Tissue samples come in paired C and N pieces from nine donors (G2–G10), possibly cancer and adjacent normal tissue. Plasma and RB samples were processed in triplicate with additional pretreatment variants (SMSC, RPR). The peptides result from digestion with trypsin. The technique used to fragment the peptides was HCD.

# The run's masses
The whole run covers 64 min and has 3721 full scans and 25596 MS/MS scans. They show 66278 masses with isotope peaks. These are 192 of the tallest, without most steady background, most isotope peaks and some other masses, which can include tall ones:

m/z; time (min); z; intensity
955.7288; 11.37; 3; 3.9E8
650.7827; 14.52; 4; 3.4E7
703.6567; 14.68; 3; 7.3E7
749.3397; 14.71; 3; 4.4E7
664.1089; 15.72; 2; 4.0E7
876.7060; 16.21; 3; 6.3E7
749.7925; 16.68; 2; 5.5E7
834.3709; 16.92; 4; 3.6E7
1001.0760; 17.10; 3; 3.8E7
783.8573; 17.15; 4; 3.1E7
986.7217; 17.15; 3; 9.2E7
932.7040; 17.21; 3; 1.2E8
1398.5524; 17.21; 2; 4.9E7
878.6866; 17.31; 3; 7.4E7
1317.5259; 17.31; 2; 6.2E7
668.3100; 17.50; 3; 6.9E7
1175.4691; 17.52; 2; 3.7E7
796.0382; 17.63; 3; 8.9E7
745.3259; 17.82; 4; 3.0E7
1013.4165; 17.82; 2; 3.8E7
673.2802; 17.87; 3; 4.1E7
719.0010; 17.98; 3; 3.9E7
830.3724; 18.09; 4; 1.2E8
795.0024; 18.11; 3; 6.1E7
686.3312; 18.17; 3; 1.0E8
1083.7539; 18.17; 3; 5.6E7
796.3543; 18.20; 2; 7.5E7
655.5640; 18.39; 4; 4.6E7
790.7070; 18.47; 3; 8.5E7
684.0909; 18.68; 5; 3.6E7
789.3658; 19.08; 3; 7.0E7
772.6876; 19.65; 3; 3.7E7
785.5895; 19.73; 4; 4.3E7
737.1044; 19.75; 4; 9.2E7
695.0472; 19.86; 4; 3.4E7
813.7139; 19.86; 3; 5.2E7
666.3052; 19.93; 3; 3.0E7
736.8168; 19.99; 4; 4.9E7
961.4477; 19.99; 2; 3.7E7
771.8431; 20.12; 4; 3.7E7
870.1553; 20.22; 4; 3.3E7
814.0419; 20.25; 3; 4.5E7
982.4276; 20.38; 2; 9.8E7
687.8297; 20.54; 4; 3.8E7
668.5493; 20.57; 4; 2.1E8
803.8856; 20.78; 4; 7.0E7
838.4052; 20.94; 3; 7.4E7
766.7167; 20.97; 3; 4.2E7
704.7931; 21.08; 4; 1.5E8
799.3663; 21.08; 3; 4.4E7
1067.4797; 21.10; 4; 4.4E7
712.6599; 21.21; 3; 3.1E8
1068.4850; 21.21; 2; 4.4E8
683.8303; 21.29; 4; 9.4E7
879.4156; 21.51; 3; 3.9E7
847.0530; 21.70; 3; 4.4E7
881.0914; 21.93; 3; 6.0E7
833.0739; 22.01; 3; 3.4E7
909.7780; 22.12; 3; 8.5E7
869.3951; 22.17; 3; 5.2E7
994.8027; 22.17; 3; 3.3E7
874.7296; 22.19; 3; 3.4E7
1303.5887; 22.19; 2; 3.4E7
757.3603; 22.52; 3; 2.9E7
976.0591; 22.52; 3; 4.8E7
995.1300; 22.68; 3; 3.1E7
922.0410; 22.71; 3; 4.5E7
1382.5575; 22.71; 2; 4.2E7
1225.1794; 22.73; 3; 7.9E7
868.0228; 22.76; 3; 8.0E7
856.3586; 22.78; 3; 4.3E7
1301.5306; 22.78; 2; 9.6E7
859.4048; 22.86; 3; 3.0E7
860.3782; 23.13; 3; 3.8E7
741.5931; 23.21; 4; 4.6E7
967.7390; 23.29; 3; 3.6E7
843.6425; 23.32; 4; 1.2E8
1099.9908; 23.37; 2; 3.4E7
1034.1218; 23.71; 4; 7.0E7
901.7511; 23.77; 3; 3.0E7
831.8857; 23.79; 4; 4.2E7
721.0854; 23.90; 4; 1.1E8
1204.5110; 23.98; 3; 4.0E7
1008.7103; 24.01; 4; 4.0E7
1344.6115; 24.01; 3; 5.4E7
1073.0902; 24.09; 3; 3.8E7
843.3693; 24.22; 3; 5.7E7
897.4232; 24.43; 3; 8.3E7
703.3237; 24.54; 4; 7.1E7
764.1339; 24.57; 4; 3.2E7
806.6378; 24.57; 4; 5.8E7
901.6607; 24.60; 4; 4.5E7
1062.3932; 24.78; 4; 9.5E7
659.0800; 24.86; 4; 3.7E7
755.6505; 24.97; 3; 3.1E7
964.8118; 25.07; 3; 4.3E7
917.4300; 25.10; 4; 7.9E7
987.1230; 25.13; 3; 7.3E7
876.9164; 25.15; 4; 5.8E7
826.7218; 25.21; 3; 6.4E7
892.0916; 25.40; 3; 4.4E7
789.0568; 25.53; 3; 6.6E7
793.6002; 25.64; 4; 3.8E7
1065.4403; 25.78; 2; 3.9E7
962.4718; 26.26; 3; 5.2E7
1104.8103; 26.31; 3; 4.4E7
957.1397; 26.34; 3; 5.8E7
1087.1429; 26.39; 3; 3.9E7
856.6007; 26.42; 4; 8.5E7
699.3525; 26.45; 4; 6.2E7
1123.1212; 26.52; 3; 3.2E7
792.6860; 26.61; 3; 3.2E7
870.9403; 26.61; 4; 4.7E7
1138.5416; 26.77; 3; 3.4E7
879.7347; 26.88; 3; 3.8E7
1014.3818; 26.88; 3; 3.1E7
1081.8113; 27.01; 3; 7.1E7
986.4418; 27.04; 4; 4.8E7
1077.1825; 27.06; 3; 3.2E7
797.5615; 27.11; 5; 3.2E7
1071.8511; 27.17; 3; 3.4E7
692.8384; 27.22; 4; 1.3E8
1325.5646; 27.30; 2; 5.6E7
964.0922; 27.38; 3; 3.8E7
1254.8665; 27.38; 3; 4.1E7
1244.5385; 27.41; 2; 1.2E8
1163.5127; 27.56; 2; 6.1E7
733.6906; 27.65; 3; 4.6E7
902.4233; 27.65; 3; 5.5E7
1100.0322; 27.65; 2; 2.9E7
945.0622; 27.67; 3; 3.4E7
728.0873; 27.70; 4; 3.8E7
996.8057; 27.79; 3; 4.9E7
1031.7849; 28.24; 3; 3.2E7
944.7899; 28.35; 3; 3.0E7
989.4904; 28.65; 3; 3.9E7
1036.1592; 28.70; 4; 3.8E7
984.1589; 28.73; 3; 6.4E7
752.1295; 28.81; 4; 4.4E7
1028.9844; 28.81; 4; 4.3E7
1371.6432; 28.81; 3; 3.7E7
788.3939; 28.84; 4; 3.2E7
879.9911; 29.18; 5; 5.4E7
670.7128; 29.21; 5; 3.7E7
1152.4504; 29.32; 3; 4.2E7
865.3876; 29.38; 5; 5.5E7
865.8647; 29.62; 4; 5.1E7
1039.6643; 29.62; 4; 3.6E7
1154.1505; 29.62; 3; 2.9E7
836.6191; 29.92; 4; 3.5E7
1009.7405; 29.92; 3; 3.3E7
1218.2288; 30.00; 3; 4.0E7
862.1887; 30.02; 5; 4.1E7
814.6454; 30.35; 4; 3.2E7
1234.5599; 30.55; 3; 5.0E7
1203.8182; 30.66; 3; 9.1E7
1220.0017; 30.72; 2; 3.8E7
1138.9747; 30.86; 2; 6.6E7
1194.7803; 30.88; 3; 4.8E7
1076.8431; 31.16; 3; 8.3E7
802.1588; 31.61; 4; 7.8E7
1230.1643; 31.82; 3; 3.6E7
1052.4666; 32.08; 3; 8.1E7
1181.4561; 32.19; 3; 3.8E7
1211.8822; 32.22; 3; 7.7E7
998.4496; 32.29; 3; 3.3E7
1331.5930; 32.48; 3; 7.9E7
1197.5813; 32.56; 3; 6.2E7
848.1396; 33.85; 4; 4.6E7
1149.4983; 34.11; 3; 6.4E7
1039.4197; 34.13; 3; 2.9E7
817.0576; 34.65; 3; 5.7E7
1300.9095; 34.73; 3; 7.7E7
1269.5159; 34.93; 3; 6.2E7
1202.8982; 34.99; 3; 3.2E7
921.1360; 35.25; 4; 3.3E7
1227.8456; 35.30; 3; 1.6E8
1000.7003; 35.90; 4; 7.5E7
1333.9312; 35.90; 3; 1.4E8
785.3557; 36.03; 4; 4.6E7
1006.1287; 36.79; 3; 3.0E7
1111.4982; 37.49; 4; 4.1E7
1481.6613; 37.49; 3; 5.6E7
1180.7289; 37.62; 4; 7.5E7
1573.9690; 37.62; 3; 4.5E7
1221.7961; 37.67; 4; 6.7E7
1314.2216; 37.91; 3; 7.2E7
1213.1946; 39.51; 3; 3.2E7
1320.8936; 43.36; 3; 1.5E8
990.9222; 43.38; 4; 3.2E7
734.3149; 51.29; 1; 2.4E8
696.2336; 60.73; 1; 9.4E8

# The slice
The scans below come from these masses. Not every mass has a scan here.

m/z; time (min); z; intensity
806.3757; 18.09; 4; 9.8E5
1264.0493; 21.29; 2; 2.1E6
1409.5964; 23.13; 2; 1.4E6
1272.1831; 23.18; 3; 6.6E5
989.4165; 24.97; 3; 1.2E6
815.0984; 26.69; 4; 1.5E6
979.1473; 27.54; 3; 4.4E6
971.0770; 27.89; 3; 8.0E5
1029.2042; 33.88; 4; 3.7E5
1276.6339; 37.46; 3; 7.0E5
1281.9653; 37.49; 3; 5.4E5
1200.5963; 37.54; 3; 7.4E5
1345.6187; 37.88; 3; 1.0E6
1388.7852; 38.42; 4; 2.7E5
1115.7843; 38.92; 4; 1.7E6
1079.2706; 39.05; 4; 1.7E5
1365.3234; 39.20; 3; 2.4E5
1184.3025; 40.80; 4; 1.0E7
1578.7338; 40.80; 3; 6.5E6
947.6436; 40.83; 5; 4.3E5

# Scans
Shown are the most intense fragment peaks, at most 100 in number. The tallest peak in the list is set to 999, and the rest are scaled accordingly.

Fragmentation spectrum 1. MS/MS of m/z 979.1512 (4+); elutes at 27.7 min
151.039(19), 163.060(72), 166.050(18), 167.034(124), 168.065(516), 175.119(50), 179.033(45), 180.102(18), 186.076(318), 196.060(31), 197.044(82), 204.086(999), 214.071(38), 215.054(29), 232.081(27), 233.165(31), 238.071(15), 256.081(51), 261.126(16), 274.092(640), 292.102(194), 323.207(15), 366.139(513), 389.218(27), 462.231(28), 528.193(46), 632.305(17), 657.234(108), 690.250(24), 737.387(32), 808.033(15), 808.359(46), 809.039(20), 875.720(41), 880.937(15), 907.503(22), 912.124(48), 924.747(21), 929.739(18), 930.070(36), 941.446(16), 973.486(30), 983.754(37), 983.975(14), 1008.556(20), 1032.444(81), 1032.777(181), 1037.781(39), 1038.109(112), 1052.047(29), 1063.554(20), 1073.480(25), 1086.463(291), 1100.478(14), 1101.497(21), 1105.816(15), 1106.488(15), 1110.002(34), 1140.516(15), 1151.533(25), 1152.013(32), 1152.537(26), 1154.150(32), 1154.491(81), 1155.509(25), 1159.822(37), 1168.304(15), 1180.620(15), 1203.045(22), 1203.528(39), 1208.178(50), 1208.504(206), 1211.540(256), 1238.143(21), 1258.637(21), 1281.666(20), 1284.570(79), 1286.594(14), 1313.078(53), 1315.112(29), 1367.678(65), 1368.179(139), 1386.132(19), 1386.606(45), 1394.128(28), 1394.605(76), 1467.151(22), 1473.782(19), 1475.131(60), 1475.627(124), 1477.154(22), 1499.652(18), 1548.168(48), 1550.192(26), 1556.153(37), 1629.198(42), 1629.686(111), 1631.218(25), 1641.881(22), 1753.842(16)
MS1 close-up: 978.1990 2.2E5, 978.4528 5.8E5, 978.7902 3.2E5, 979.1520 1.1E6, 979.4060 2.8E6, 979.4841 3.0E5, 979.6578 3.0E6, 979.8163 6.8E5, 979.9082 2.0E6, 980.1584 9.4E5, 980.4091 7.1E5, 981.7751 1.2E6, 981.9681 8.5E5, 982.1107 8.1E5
What each peak is: 168.07: oxonium HexNAc-2H2O; 175.12: y1; 186.08: oxonium HexNAc-H2O; 204.09: oxonium HexNAc; 233.17: a2; 274.09: oxonium NeuAc-H2O; 292.10: oxonium NeuAc; 366.14: oxonium HexHexNAc; 389.22: b3; 462.23: y4; 528.19: oxonium Hex2HexNAc; 632.31: b5; 657.23: oxonium HexHexNAcNeuAc; 808.03: Y1(3+); 875.72: Y2(3+); 929.74: Y3(3+); 930.07: Y3(3+) 13C; 983.75: Y4(3+); 1037.78: Y5(3+); 1038.11: Y5(3+) 13C; 1110.00: Y0(2+); 1211.54: Y1(2+); 1284.57: Y1+Fuc(2+); 1313.08: Y2(2+); 1386.13: Y2+Fuc(2+); 1394.13: Y3(2+); 1475.13: Y4(2+); 1475.63: Y4(2+) 13C; 1556.15: Y5(2+)
Plausible peptides: {"FLQQDKYEC[Carbamidomethyl]HFFN[Glycan:HexNAc3Hex4Fuc1NeuAc1]GTER": 0.90}

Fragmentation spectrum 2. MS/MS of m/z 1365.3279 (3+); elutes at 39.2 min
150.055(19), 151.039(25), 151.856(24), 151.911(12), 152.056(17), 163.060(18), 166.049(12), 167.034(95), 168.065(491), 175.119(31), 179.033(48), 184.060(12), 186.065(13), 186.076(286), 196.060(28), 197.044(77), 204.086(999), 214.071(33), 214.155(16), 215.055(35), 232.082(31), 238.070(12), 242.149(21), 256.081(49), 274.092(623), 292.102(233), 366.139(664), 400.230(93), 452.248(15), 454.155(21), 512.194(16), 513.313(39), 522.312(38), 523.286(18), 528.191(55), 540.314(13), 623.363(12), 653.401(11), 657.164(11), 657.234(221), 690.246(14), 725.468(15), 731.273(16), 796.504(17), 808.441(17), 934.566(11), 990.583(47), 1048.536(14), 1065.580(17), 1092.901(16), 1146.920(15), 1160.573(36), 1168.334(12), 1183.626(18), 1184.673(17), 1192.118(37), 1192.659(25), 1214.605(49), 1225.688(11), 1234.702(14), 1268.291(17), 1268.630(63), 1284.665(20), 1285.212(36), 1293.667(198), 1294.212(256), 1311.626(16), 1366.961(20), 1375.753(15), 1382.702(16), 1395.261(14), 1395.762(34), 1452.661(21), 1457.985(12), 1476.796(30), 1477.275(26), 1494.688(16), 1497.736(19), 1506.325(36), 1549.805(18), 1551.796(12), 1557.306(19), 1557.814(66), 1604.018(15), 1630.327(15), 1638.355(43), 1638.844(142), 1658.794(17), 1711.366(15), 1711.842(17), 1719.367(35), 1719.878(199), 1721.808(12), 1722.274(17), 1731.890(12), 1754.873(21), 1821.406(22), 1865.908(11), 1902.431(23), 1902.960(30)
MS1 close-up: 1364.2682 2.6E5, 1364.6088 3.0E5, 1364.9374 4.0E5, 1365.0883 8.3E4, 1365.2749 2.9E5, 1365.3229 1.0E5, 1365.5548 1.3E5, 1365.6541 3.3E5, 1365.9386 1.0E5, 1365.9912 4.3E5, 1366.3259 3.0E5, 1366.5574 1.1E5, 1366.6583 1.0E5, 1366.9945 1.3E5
What each peak is: 168.07: oxonium HexNAc-2H2O; 175.12: y1; 186.08: oxonium HexNAc-H2O; 204.09: oxonium HexNAc; 214.16: a2; 242.15: b2; 274.09: oxonium NeuAc-H2O; 292.10: oxonium NeuAc; 366.14: oxonium HexHexNAc; 400.23: y4; 452.25: b4-17; 513.31: y5; 523.29: b5-17; 528.19: oxonium Hex2HexNAc; 540.31: b5; 653.40: b6; 657.23: oxonium HexHexNAcNeuAc; 725.47: y7; 796.50: y8; 990.58: y10; 1395.26: Y2(2+); 1395.76: Y2(2+) 13C; 1557.31: Y4(2+); 1557.81: Y4(2+) 13C
Plausible peptides: {"QLINALQINNTAVGHALVLPAGR plus an N-glycan near 1711 Da; its composition is open": 0.90}

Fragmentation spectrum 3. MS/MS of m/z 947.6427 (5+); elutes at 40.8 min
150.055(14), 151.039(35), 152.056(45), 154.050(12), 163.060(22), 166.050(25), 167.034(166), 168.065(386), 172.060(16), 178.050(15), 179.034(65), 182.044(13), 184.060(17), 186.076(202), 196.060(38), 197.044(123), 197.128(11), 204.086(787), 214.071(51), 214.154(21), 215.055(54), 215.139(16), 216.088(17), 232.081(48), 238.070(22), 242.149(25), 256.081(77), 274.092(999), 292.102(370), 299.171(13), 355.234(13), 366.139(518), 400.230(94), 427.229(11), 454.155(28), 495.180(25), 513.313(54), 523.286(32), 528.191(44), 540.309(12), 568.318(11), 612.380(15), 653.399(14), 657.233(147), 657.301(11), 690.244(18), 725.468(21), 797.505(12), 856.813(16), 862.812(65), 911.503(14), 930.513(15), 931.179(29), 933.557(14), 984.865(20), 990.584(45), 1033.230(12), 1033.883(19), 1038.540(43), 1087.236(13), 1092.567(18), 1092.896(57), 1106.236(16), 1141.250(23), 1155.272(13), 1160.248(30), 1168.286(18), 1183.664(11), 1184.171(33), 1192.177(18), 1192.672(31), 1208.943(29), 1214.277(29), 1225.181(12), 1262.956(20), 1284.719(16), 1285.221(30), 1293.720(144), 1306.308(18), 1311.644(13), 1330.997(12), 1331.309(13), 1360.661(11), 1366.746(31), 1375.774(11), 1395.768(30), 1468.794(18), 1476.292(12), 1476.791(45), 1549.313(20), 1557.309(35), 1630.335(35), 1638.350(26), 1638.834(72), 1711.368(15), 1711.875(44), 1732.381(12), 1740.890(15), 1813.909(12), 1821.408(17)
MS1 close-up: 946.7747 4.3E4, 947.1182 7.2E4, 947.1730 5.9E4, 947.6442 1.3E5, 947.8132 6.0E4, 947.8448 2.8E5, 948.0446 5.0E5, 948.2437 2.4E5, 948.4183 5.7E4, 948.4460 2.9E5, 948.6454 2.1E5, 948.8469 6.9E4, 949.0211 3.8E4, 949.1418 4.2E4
What each peak is: 168.07: oxonium HexNAc-2H2O; 186.08: oxonium HexNAc-H2O; 204.09: oxonium HexNAc; 214.15: a2; 242.15: b2; 274.09: oxonium NeuAc-H2O; 292.10: oxonium NeuAc; 299.17: int INA; 355.23: b3; 366.14: oxonium HexHexNAc; 400.23: y4; 427.23: int NALQ; 513.31: y5; 523.29: b5-17; 528.19: oxonium Hex2HexNAc; 540.31: b5; 612.38: y6; 653.40: b6; 657.23: oxonium HexHexNAcNeuAc; 725.47: y7; 862.81: Y1(3+); 911.50: Y1+Fuc(3+); 930.51: Y2(3+); 933.56: y9; 990.58: y10; 1038.54: Y4(3+); 1092.57: Y5(3+); 1092.90: Y5(3+) 13C; 1192.18: Y0(2+); 1192.67: Y0(2+) 13C; 1293.72: Y1(2+); 1366.75: Y1+Fuc(2+); 1375.77: y14; 1476.29: Y3(2+); 1557.31: Y4(2+); 1638.35: Y5(2+)
Plausible peptides: {"QLINALQIN[Glycan:HexNAc4Hex5Fuc1NeuAc2]NTAVGHALVLPAGR": 0.90}

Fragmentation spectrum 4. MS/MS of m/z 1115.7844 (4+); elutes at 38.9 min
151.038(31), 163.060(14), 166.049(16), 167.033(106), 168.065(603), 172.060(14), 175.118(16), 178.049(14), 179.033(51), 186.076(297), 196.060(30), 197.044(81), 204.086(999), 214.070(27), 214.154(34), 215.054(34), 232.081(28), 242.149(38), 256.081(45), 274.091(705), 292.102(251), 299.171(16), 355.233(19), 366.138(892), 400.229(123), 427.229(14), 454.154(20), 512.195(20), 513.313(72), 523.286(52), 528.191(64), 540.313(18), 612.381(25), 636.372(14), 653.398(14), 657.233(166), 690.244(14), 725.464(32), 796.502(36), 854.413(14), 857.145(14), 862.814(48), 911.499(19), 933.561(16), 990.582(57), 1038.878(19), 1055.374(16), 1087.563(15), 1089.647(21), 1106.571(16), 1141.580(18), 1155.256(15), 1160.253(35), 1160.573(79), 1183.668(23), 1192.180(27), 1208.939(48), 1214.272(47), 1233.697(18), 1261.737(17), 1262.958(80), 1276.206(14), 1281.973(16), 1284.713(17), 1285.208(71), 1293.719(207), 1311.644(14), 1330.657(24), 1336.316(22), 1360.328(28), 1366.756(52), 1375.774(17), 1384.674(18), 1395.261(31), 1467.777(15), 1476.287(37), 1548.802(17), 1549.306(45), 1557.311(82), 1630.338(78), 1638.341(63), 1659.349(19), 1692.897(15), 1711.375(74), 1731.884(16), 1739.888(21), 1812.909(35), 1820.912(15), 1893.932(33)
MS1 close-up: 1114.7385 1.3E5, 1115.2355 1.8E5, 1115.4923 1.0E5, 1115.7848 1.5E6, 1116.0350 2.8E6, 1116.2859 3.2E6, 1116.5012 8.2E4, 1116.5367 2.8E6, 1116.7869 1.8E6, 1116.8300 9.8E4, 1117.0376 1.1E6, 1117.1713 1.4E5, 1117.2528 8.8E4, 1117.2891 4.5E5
What each peak is: 168.07: oxonium HexNAc-2H2O; 175.12: y1; 186.08: oxonium HexNAc-H2O; 204.09: oxonium HexNAc; 214.15: a2; 242.15: b2; 299.17: int INA; 355.23: b3; 366.14: oxonium HexHexNAc; 400.23: y4; 427.23: int NALQ; 512.20: oxonium HexHexNAcFuc; 513.31: y5; 523.29: b5-17; 528.19: oxonium Hex2HexNAc; 540.31: b5; 612.38: y6; 636.37: b6-17; 653.40: b6; 725.46: y7; 796.50: y8; 862.81: Y1(3+); 911.50: Y1+Fuc(3+); 933.56: y9; 990.58: y10; 1089.65: y11; 1192.18: Y0(2+); 1261.74: y13; 1293.72: Y1(2+); 1366.76: Y1+Fuc(2+); 1375.77: y14; 1395.26: Y2(2+); 1476.29: Y3(2+); 1557.31: Y4(2+); 1638.34: Y5(2+)
Plausible peptides: {"QLINALQINNTAVGHALVLPAGR carrying about 2077 Da of N-glycan of unsettled composition": 0.90}

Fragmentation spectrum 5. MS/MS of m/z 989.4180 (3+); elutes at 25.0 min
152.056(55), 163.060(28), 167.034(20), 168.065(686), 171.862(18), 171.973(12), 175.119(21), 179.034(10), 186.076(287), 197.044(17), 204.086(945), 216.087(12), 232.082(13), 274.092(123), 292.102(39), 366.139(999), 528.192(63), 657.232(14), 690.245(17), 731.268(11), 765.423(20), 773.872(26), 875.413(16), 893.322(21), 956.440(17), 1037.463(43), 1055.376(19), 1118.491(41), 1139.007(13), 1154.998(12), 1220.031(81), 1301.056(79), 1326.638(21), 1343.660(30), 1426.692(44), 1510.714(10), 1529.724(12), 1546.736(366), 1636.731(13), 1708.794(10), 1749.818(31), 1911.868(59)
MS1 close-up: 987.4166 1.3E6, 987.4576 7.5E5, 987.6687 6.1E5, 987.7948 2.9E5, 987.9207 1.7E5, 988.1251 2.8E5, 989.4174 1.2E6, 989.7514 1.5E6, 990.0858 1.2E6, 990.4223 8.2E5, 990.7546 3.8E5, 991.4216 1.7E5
What each peak is: 168.07: oxonium HexNAc-2H2O; 175.12: y1; 186.08: oxonium HexNAc-H2O; 204.09: oxonium HexNAc; 366.14: oxonium HexHexNAc; 528.19: oxonium Hex2HexNAc; 765.42: y6; 773.87: Y1(2+); 875.41: Y2(2+); 956.44: Y3(2+); 1037.46: Y4(2+); 1118.49: Y5(2+); 1343.66: Y0; 1546.74: Y1; 1749.82: Y2; 1911.87: Y3
Plausible peptides: {"FNSTEYQVVTR, glycosylated (about 1623 Da of glycan, composition uncertain)": 0.90}

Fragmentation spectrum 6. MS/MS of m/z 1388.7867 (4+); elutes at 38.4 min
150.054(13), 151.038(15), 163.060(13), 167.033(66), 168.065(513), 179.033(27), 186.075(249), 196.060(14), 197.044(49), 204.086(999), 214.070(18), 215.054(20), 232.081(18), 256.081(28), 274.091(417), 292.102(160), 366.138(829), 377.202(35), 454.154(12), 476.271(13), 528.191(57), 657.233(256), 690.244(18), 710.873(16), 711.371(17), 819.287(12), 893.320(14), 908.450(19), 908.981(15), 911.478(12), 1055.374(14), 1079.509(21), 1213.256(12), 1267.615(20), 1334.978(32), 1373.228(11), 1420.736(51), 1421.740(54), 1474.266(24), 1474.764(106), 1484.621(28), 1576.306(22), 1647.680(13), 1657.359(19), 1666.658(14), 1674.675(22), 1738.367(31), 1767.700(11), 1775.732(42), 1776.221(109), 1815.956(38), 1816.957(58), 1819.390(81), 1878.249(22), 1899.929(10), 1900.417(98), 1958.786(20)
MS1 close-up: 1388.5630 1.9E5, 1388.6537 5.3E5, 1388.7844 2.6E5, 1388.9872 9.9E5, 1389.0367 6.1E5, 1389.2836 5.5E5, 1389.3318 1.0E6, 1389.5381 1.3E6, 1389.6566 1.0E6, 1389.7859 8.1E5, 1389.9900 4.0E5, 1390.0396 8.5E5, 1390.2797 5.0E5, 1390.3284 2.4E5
What each peak is: -
Plausible peptides: not identified

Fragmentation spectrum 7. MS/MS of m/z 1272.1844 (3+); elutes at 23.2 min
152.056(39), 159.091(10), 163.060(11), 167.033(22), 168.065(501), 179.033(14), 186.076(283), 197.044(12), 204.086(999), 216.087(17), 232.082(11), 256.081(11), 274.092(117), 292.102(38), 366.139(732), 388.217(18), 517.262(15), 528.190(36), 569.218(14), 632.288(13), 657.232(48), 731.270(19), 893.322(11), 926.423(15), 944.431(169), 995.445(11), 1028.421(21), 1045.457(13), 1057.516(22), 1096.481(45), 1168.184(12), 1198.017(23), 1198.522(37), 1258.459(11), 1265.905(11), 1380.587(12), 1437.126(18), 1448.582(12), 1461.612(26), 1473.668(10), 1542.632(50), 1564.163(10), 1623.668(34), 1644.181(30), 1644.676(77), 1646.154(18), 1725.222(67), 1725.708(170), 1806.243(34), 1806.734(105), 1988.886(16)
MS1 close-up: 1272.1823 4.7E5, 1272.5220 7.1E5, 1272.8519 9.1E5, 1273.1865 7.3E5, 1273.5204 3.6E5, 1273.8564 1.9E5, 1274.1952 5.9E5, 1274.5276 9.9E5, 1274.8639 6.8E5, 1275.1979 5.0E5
What each peak is: 159.09: imm W; 168.07: oxonium HexNAc-2H2O; 186.08: oxonium HexNAc-H2O; 204.09: oxonium HexNAc; 366.14: oxonium HexHexNAc; 388.22: y4; 517.26: y5; 528.19: oxonium Hex2HexNAc; 632.29: y6; 926.42: y9-18; 944.43: y9; 1028.42: b9-17; 1045.46: b9; 1057.52: y10; 1096.48: Y1(2+); 1198.02: Y2(2+); 1198.52: Y2(2+) 13C; 1473.67: y14; 1988.89: Y0
Plausible peptides: {"WNNTGC[Carbamidomethyl]QALPSQDEGPSK, glycosylated (about 1826 Da of glycan, composition uncertain)": 0.90}

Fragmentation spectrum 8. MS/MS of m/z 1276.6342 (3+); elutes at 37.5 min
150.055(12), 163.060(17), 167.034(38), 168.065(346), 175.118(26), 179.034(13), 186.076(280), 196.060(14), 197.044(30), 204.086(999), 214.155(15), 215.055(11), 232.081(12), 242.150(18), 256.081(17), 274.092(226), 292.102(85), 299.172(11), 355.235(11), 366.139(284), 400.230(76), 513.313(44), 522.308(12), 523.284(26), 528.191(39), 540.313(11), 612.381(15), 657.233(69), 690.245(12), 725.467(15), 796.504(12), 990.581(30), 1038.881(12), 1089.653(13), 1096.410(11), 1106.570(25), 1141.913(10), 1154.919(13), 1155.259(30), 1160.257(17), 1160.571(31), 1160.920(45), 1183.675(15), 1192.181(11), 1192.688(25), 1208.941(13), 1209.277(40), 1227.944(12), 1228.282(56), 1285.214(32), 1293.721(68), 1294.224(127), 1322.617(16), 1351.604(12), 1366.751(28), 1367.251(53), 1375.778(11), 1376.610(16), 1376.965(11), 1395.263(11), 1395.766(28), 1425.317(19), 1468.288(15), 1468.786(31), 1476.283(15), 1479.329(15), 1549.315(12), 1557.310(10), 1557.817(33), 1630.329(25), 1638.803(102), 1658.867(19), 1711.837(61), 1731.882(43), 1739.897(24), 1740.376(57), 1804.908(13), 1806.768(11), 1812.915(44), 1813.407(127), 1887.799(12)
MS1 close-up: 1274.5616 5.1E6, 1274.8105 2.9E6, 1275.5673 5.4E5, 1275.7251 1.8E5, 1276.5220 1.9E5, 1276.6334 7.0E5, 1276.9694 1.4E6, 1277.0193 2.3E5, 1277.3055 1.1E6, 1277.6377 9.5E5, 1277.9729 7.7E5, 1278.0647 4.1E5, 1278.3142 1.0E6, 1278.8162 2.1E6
What each peak is: 168.07: oxonium HexNAc-2H2O; 175.12: y1; 186.08: oxonium HexNAc-H2O; 204.09: oxonium HexNAc; 214.16: a2; 242.15: b2; 299.17: int INA; 355.24: b3; 366.14: oxonium HexHexNAc; 400.23: y4; 513.31: y5; 522.31: b5-18; 523.28: b5-17; 528.19: oxonium Hex2HexNAc; 540.31: b5; 612.38: y6; 725.47: y7; 796.50: y8; 990.58: y10; 1089.65: y11; 1192.18: Y0(2+); 1192.69: Y0(2+) 13C; 1293.72: Y1(2+); 1294.22: Y1(2+) 13C; 1366.75: Y1+Fuc(2+); 1367.25: Y1+Fuc(2+) 13C; 1375.78: y14; 1395.26: Y2(2+); 1395.77: Y2(2+) 13C; 1468.29: Y2+Fuc(2+); 1468.79: Y2+Fuc(2+) 13C; 1476.28: Y3(2+); 1557.31: Y4(2+); 1557.82: Y4(2+) 13C
Plausible peptides: {"QLINALQINNTAVGHALVLPAGR carrying about 1445 Da of N-glycan of unsettled composition": 0.90}

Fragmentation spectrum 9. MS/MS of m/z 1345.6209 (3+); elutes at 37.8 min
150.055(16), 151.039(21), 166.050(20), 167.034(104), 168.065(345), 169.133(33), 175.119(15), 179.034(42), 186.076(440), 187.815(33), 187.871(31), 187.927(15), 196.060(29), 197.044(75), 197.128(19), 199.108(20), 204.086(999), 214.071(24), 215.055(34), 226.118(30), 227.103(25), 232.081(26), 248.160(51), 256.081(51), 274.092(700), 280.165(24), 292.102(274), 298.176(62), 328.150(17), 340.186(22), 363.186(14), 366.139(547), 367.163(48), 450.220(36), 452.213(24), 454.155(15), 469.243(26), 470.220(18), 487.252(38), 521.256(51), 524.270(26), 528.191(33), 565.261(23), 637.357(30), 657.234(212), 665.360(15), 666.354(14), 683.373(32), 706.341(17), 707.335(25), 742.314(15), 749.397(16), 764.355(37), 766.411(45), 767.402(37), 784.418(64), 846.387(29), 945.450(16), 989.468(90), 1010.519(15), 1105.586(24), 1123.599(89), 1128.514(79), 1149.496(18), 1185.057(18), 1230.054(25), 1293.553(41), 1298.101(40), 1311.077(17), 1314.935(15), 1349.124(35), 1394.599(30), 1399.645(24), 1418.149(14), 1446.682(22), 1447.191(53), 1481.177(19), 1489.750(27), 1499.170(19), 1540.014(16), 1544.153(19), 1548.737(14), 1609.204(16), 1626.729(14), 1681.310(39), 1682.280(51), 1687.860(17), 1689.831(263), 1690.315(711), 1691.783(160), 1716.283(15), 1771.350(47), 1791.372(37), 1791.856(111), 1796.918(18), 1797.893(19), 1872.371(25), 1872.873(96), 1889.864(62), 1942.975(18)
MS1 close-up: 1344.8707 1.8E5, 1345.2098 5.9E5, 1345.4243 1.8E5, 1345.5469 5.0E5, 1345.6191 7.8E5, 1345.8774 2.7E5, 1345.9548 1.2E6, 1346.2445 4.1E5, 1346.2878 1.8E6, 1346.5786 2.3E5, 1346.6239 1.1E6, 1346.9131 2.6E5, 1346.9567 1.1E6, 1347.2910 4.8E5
What each peak is: -
Plausible peptides: no reliable match

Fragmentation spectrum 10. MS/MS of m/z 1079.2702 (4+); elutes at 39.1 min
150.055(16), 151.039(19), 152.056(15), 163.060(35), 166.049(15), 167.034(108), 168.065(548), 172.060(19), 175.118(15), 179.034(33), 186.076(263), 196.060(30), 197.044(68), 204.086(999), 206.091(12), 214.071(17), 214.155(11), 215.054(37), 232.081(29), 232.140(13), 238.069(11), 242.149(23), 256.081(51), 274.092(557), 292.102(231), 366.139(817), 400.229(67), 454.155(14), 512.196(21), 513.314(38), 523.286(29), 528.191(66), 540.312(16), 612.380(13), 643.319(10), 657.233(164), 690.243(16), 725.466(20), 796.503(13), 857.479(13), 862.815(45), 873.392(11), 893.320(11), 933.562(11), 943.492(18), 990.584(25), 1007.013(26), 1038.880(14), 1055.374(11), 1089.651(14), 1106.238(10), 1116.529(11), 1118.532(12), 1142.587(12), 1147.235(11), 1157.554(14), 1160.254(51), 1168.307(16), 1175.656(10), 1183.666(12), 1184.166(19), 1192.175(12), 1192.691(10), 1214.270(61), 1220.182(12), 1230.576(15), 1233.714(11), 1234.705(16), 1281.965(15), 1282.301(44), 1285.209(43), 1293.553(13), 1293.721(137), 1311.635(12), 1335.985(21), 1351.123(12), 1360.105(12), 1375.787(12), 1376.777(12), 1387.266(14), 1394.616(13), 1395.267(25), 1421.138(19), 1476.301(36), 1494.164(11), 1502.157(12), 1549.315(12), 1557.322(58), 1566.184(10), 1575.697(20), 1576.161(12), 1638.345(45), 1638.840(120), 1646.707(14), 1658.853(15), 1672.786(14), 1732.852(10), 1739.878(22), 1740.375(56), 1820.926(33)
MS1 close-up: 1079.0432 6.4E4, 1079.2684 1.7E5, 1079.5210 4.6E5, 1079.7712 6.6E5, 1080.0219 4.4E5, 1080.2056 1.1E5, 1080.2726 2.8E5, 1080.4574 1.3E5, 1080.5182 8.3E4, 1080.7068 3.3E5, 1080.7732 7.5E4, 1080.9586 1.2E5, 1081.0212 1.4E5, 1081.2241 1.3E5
What each peak is: 168.07: oxonium HexNAc-2H2O; 175.12: y1; 186.08: oxonium HexNAc-H2O; 204.09: oxonium HexNAc; 214.16: a2; 232.14: y2; 242.15: b2; 366.14: oxonium HexHexNAc; 400.23: y4; 512.20: oxonium HexHexNAcFuc; 513.31: y5; 523.29: b5-17; 528.19: oxonium Hex2HexNAc; 540.31: b5; 612.38: y6; 725.47: y7; 796.50: y8; 857.48: y17-17(2+); 862.82: Y1(3+); 933.56: y9; 990.58: y10; 1089.65: y11; 1192.18: Y0(2+); 1293.72: Y1(2+); 1375.79: y14; 1395.27: Y2(2+); 1557.32: Y4(2+); 1638.35: Y5(2+); 1638.84: Y5(2+) 13C
Plausible peptides: {"QLINALQINNTAVGHALVLPAGR with an N-glycan of about 1931 Da, composition not settled": 0.90}

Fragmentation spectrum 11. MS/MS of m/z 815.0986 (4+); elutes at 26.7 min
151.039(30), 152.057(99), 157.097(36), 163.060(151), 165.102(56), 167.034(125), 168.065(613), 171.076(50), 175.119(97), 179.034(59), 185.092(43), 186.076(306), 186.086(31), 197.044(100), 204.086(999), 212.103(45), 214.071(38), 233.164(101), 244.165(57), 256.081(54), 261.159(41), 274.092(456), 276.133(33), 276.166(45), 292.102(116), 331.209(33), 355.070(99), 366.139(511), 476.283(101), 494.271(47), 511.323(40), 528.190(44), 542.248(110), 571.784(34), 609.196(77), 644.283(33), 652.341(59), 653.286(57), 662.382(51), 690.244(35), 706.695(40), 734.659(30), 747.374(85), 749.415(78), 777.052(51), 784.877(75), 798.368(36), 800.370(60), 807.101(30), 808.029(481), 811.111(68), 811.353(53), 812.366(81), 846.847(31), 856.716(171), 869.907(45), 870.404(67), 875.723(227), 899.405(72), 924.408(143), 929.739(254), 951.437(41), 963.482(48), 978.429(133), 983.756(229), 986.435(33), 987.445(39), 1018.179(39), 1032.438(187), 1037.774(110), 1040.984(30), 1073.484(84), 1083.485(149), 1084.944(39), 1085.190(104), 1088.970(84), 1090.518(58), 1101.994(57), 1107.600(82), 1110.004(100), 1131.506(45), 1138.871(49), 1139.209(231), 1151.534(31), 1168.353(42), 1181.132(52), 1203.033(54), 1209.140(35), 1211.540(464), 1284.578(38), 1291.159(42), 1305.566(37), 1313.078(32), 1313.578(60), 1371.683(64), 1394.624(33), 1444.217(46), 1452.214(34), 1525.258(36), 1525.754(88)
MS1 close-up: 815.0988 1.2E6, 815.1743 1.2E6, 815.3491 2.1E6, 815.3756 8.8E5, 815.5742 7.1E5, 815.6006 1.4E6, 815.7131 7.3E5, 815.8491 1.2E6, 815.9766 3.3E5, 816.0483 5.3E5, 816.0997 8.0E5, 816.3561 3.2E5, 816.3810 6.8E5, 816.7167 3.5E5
What each peak is: -
Plausible peptides: none found

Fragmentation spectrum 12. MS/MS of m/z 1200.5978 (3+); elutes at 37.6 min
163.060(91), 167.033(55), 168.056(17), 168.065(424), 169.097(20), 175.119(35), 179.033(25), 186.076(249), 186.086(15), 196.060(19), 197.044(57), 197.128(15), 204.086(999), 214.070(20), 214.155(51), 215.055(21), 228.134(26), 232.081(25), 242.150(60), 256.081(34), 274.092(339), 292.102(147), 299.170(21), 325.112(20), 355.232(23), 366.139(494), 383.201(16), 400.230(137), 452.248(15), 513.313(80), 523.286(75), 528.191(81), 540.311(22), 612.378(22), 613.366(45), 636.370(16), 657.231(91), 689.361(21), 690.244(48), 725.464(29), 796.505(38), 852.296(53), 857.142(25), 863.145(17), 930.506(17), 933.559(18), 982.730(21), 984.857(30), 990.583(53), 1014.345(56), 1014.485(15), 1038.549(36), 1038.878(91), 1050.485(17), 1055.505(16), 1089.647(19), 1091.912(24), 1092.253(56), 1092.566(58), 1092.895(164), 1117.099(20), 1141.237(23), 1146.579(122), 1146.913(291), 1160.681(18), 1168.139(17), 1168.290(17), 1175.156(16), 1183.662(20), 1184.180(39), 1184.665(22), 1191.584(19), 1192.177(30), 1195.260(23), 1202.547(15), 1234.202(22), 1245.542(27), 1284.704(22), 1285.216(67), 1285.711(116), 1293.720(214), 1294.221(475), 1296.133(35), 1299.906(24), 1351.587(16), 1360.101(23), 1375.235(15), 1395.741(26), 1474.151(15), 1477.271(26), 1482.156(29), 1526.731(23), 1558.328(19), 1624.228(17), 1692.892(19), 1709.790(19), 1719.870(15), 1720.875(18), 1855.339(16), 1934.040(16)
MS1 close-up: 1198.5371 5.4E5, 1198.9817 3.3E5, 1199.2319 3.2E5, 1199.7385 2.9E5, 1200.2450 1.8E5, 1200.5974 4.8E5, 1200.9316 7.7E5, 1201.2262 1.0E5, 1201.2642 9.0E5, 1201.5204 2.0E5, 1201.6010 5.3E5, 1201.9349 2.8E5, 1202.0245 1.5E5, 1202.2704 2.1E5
What each peak is: 168.07: oxonium HexNAc-2H2O; 169.10: int PA; 175.12: y1; 186.08: oxonium HexNAc-H2O; 186.09: int NA; 204.09: oxonium HexNAc; 214.16: a2; 228.13: int IN; 242.15: b2; 299.17: int INA; 355.23: b3; 366.14: oxonium HexHexNAc; 383.20: y4-17; 400.23: y4; 452.25: b4-17; 513.31: y5; 523.29: b5-17; 528.19: oxonium Hex2HexNAc; 540.31: b5; 612.38: y6; 636.37: b6-17; 725.46: y7; 796.51: y8; 930.51: Y2(3+); 933.56: y9; 990.58: y10; 1038.55: Y4(3+); 1038.88: Y4(3+) 13C; 1089.65: y11; 1092.57: Y5(3+); 1092.90: Y5(3+) 13C; 1160.68: y12; 1192.18: Y0(2+); 1293.72: Y1(2+); 1294.22: Y1(2+) 13C
Plausible peptides: {"QLINALQINNTAVGHALVLPAGR with an N-glycan of about 1216 Da, composition not settled": 0.90}

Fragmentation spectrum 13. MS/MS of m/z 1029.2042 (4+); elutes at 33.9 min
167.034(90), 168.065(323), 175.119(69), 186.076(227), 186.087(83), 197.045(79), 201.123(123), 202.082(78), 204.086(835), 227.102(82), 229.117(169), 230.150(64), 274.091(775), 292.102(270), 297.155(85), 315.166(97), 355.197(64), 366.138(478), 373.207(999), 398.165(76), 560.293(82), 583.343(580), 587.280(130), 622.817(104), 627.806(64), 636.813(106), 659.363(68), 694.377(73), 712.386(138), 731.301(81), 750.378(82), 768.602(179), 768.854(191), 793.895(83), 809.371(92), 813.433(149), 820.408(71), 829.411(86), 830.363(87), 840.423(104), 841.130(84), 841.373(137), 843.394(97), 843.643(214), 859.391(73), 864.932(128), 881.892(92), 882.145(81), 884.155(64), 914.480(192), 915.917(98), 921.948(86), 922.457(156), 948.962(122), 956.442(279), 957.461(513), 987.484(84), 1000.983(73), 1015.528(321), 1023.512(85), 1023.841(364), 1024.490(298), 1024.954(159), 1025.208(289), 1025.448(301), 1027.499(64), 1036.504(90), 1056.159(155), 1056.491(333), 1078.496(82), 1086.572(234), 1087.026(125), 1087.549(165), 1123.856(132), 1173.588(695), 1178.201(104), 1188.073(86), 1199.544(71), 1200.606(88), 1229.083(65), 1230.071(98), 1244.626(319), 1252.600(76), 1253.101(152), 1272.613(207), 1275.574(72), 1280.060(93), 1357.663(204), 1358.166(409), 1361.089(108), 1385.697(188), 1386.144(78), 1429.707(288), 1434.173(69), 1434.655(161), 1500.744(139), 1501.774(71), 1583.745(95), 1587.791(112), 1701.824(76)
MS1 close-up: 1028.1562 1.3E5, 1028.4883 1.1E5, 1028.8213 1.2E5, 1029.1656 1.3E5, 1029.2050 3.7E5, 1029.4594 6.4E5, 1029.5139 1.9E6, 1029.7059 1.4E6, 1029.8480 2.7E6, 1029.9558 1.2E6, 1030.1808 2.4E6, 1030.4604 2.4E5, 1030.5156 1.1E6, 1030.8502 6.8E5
What each peak is: -
Plausible peptides: no reliable match

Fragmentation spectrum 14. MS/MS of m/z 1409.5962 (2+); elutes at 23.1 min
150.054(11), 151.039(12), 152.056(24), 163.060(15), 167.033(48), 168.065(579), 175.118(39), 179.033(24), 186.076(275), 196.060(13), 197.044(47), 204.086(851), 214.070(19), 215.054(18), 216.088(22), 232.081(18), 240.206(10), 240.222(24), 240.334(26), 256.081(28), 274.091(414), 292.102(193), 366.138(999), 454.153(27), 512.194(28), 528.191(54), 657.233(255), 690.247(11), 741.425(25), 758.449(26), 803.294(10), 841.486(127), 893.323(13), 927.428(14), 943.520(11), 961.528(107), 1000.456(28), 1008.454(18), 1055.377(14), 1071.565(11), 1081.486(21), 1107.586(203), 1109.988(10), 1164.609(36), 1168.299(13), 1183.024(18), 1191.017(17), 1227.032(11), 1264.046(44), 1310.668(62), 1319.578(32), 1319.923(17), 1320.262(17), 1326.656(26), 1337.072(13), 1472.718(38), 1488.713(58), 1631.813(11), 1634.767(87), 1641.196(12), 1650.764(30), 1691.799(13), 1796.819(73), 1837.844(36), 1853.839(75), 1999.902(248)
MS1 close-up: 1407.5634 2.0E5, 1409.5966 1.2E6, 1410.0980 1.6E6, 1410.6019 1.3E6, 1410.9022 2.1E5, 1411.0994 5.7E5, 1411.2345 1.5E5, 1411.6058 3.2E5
What each peak is: -
Plausible peptides: no reliable match

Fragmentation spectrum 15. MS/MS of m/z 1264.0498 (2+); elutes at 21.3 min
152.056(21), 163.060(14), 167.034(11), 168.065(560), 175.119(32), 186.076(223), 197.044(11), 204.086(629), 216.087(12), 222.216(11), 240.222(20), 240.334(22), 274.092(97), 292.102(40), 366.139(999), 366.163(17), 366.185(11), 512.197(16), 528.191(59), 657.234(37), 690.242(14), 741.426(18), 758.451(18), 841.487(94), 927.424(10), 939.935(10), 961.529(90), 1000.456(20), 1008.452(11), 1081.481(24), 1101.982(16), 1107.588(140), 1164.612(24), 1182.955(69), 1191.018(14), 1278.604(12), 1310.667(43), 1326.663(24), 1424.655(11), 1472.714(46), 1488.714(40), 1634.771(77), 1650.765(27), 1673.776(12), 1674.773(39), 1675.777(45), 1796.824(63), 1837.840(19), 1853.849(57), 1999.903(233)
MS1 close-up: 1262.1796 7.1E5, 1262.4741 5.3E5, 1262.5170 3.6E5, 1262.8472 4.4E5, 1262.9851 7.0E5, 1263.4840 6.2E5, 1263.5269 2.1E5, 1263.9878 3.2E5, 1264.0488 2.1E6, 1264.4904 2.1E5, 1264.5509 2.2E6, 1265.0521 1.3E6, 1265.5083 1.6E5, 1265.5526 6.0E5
What each peak is: -
Plausible peptides: no confident match

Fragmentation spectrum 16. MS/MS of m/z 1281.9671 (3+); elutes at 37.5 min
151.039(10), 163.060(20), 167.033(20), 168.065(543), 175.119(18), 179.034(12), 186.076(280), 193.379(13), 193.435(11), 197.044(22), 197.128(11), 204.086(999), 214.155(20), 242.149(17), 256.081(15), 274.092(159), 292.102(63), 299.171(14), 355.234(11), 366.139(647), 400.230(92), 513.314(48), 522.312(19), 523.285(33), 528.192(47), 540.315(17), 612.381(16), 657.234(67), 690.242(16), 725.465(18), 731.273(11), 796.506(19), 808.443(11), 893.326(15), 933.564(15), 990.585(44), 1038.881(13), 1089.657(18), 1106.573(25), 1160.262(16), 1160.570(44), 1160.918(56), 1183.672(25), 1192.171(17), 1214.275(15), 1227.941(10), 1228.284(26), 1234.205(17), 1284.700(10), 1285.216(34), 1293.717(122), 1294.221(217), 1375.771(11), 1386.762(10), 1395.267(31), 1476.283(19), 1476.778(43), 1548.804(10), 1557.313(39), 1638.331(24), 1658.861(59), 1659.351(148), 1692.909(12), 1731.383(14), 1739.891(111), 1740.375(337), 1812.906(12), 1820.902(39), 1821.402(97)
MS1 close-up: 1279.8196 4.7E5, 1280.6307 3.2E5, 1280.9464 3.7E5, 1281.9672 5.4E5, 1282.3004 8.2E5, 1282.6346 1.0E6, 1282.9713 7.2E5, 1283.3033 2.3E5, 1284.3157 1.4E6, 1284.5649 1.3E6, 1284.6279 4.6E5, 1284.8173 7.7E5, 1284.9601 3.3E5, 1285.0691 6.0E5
What each peak is: 168.07: oxonium HexNAc-2H2O; 175.12: y1; 186.08: oxonium HexNAc-H2O; 204.09: oxonium HexNAc; 214.16: a2; 242.15: b2; 299.17: int INA; 355.23: b3; 366.14: oxonium HexHexNAc; 400.23: y4; 513.31: y5; 523.29: b5-17; 528.19: oxonium Hex2HexNAc; 540.32: b5; 612.38: y6; 725.47: y7; 796.51: y8; 933.56: y9; 990.59: y10; 1089.66: y11; 1192.17: Y0(2+); 1293.72: Y1(2+); 1294.22: Y1(2+) 13C; 1375.77: y14; 1395.27: Y2(2+); 1476.28: Y3(2+); 1476.78: Y3(2+) 13C; 1557.31: Y4(2+); 1638.33: Y5(2+)
Plausible peptides: {"QLINALQINNTAVGHALVLPAGR, glycosylated (about 1461 Da of glycan, composition uncertain)": 0.90}

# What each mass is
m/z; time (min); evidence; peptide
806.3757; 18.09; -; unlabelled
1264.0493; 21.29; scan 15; unlabelled
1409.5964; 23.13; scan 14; unlabelled
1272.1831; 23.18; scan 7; WNNTGC[Carbamidomethyl]QALPSQDEGPSK plus an N-glycan near 1826 Da; its composition is open
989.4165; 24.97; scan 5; FNSTEYQVVTR plus an N-glycan near 1623 Da; its composition is open
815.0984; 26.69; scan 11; unlabelled
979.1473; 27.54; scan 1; FLQQDKYEC[Carbamidomethyl]HFFN[Glycan:HexNAc3Hex4Fuc1NeuAc1]GTER
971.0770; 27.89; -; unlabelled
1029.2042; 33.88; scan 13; unlabelled
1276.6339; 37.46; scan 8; QLINALQINNTAVGHALVLPAGR plus an N-glycan near 1445 Da; its composition is open
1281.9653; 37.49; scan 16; QLINALQINNTAVGHALVLPAGR with an N-glycan of about 1461 Da, composition not settled
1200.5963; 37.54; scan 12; QLINALQINNTAVGHALVLPAGR, glycosylated (about 1216 Da of glycan, composition uncertain)
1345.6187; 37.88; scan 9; unlabelled
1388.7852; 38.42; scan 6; unlabelled
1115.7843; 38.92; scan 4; QLINALQINNTAVGHALVLPAGR carrying about 2077 Da of N-glycan of unsettled composition
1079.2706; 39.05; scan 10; QLINALQINNTAVGHALVLPAGR with an N-glycan of about 1931 Da, composition not settled
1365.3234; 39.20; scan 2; QLINALQINNTAVGHALVLPAGR, glycosylated (about 1711 Da of glycan, composition uncertain)
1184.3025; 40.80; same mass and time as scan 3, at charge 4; QLINALQIN[Glycan:HexNAc4Hex5Fuc1NeuAc2]NTAVGHALVLPAGR
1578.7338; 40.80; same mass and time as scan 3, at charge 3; QLINALQIN[Glycan:HexNAc4Hex5Fuc1NeuAc2]NTAVGHALVLPAGR
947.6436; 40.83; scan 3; QLINALQIN[Glycan:HexNAc4Hex5Fuc1NeuAc2]NTAVGHALVLPAGR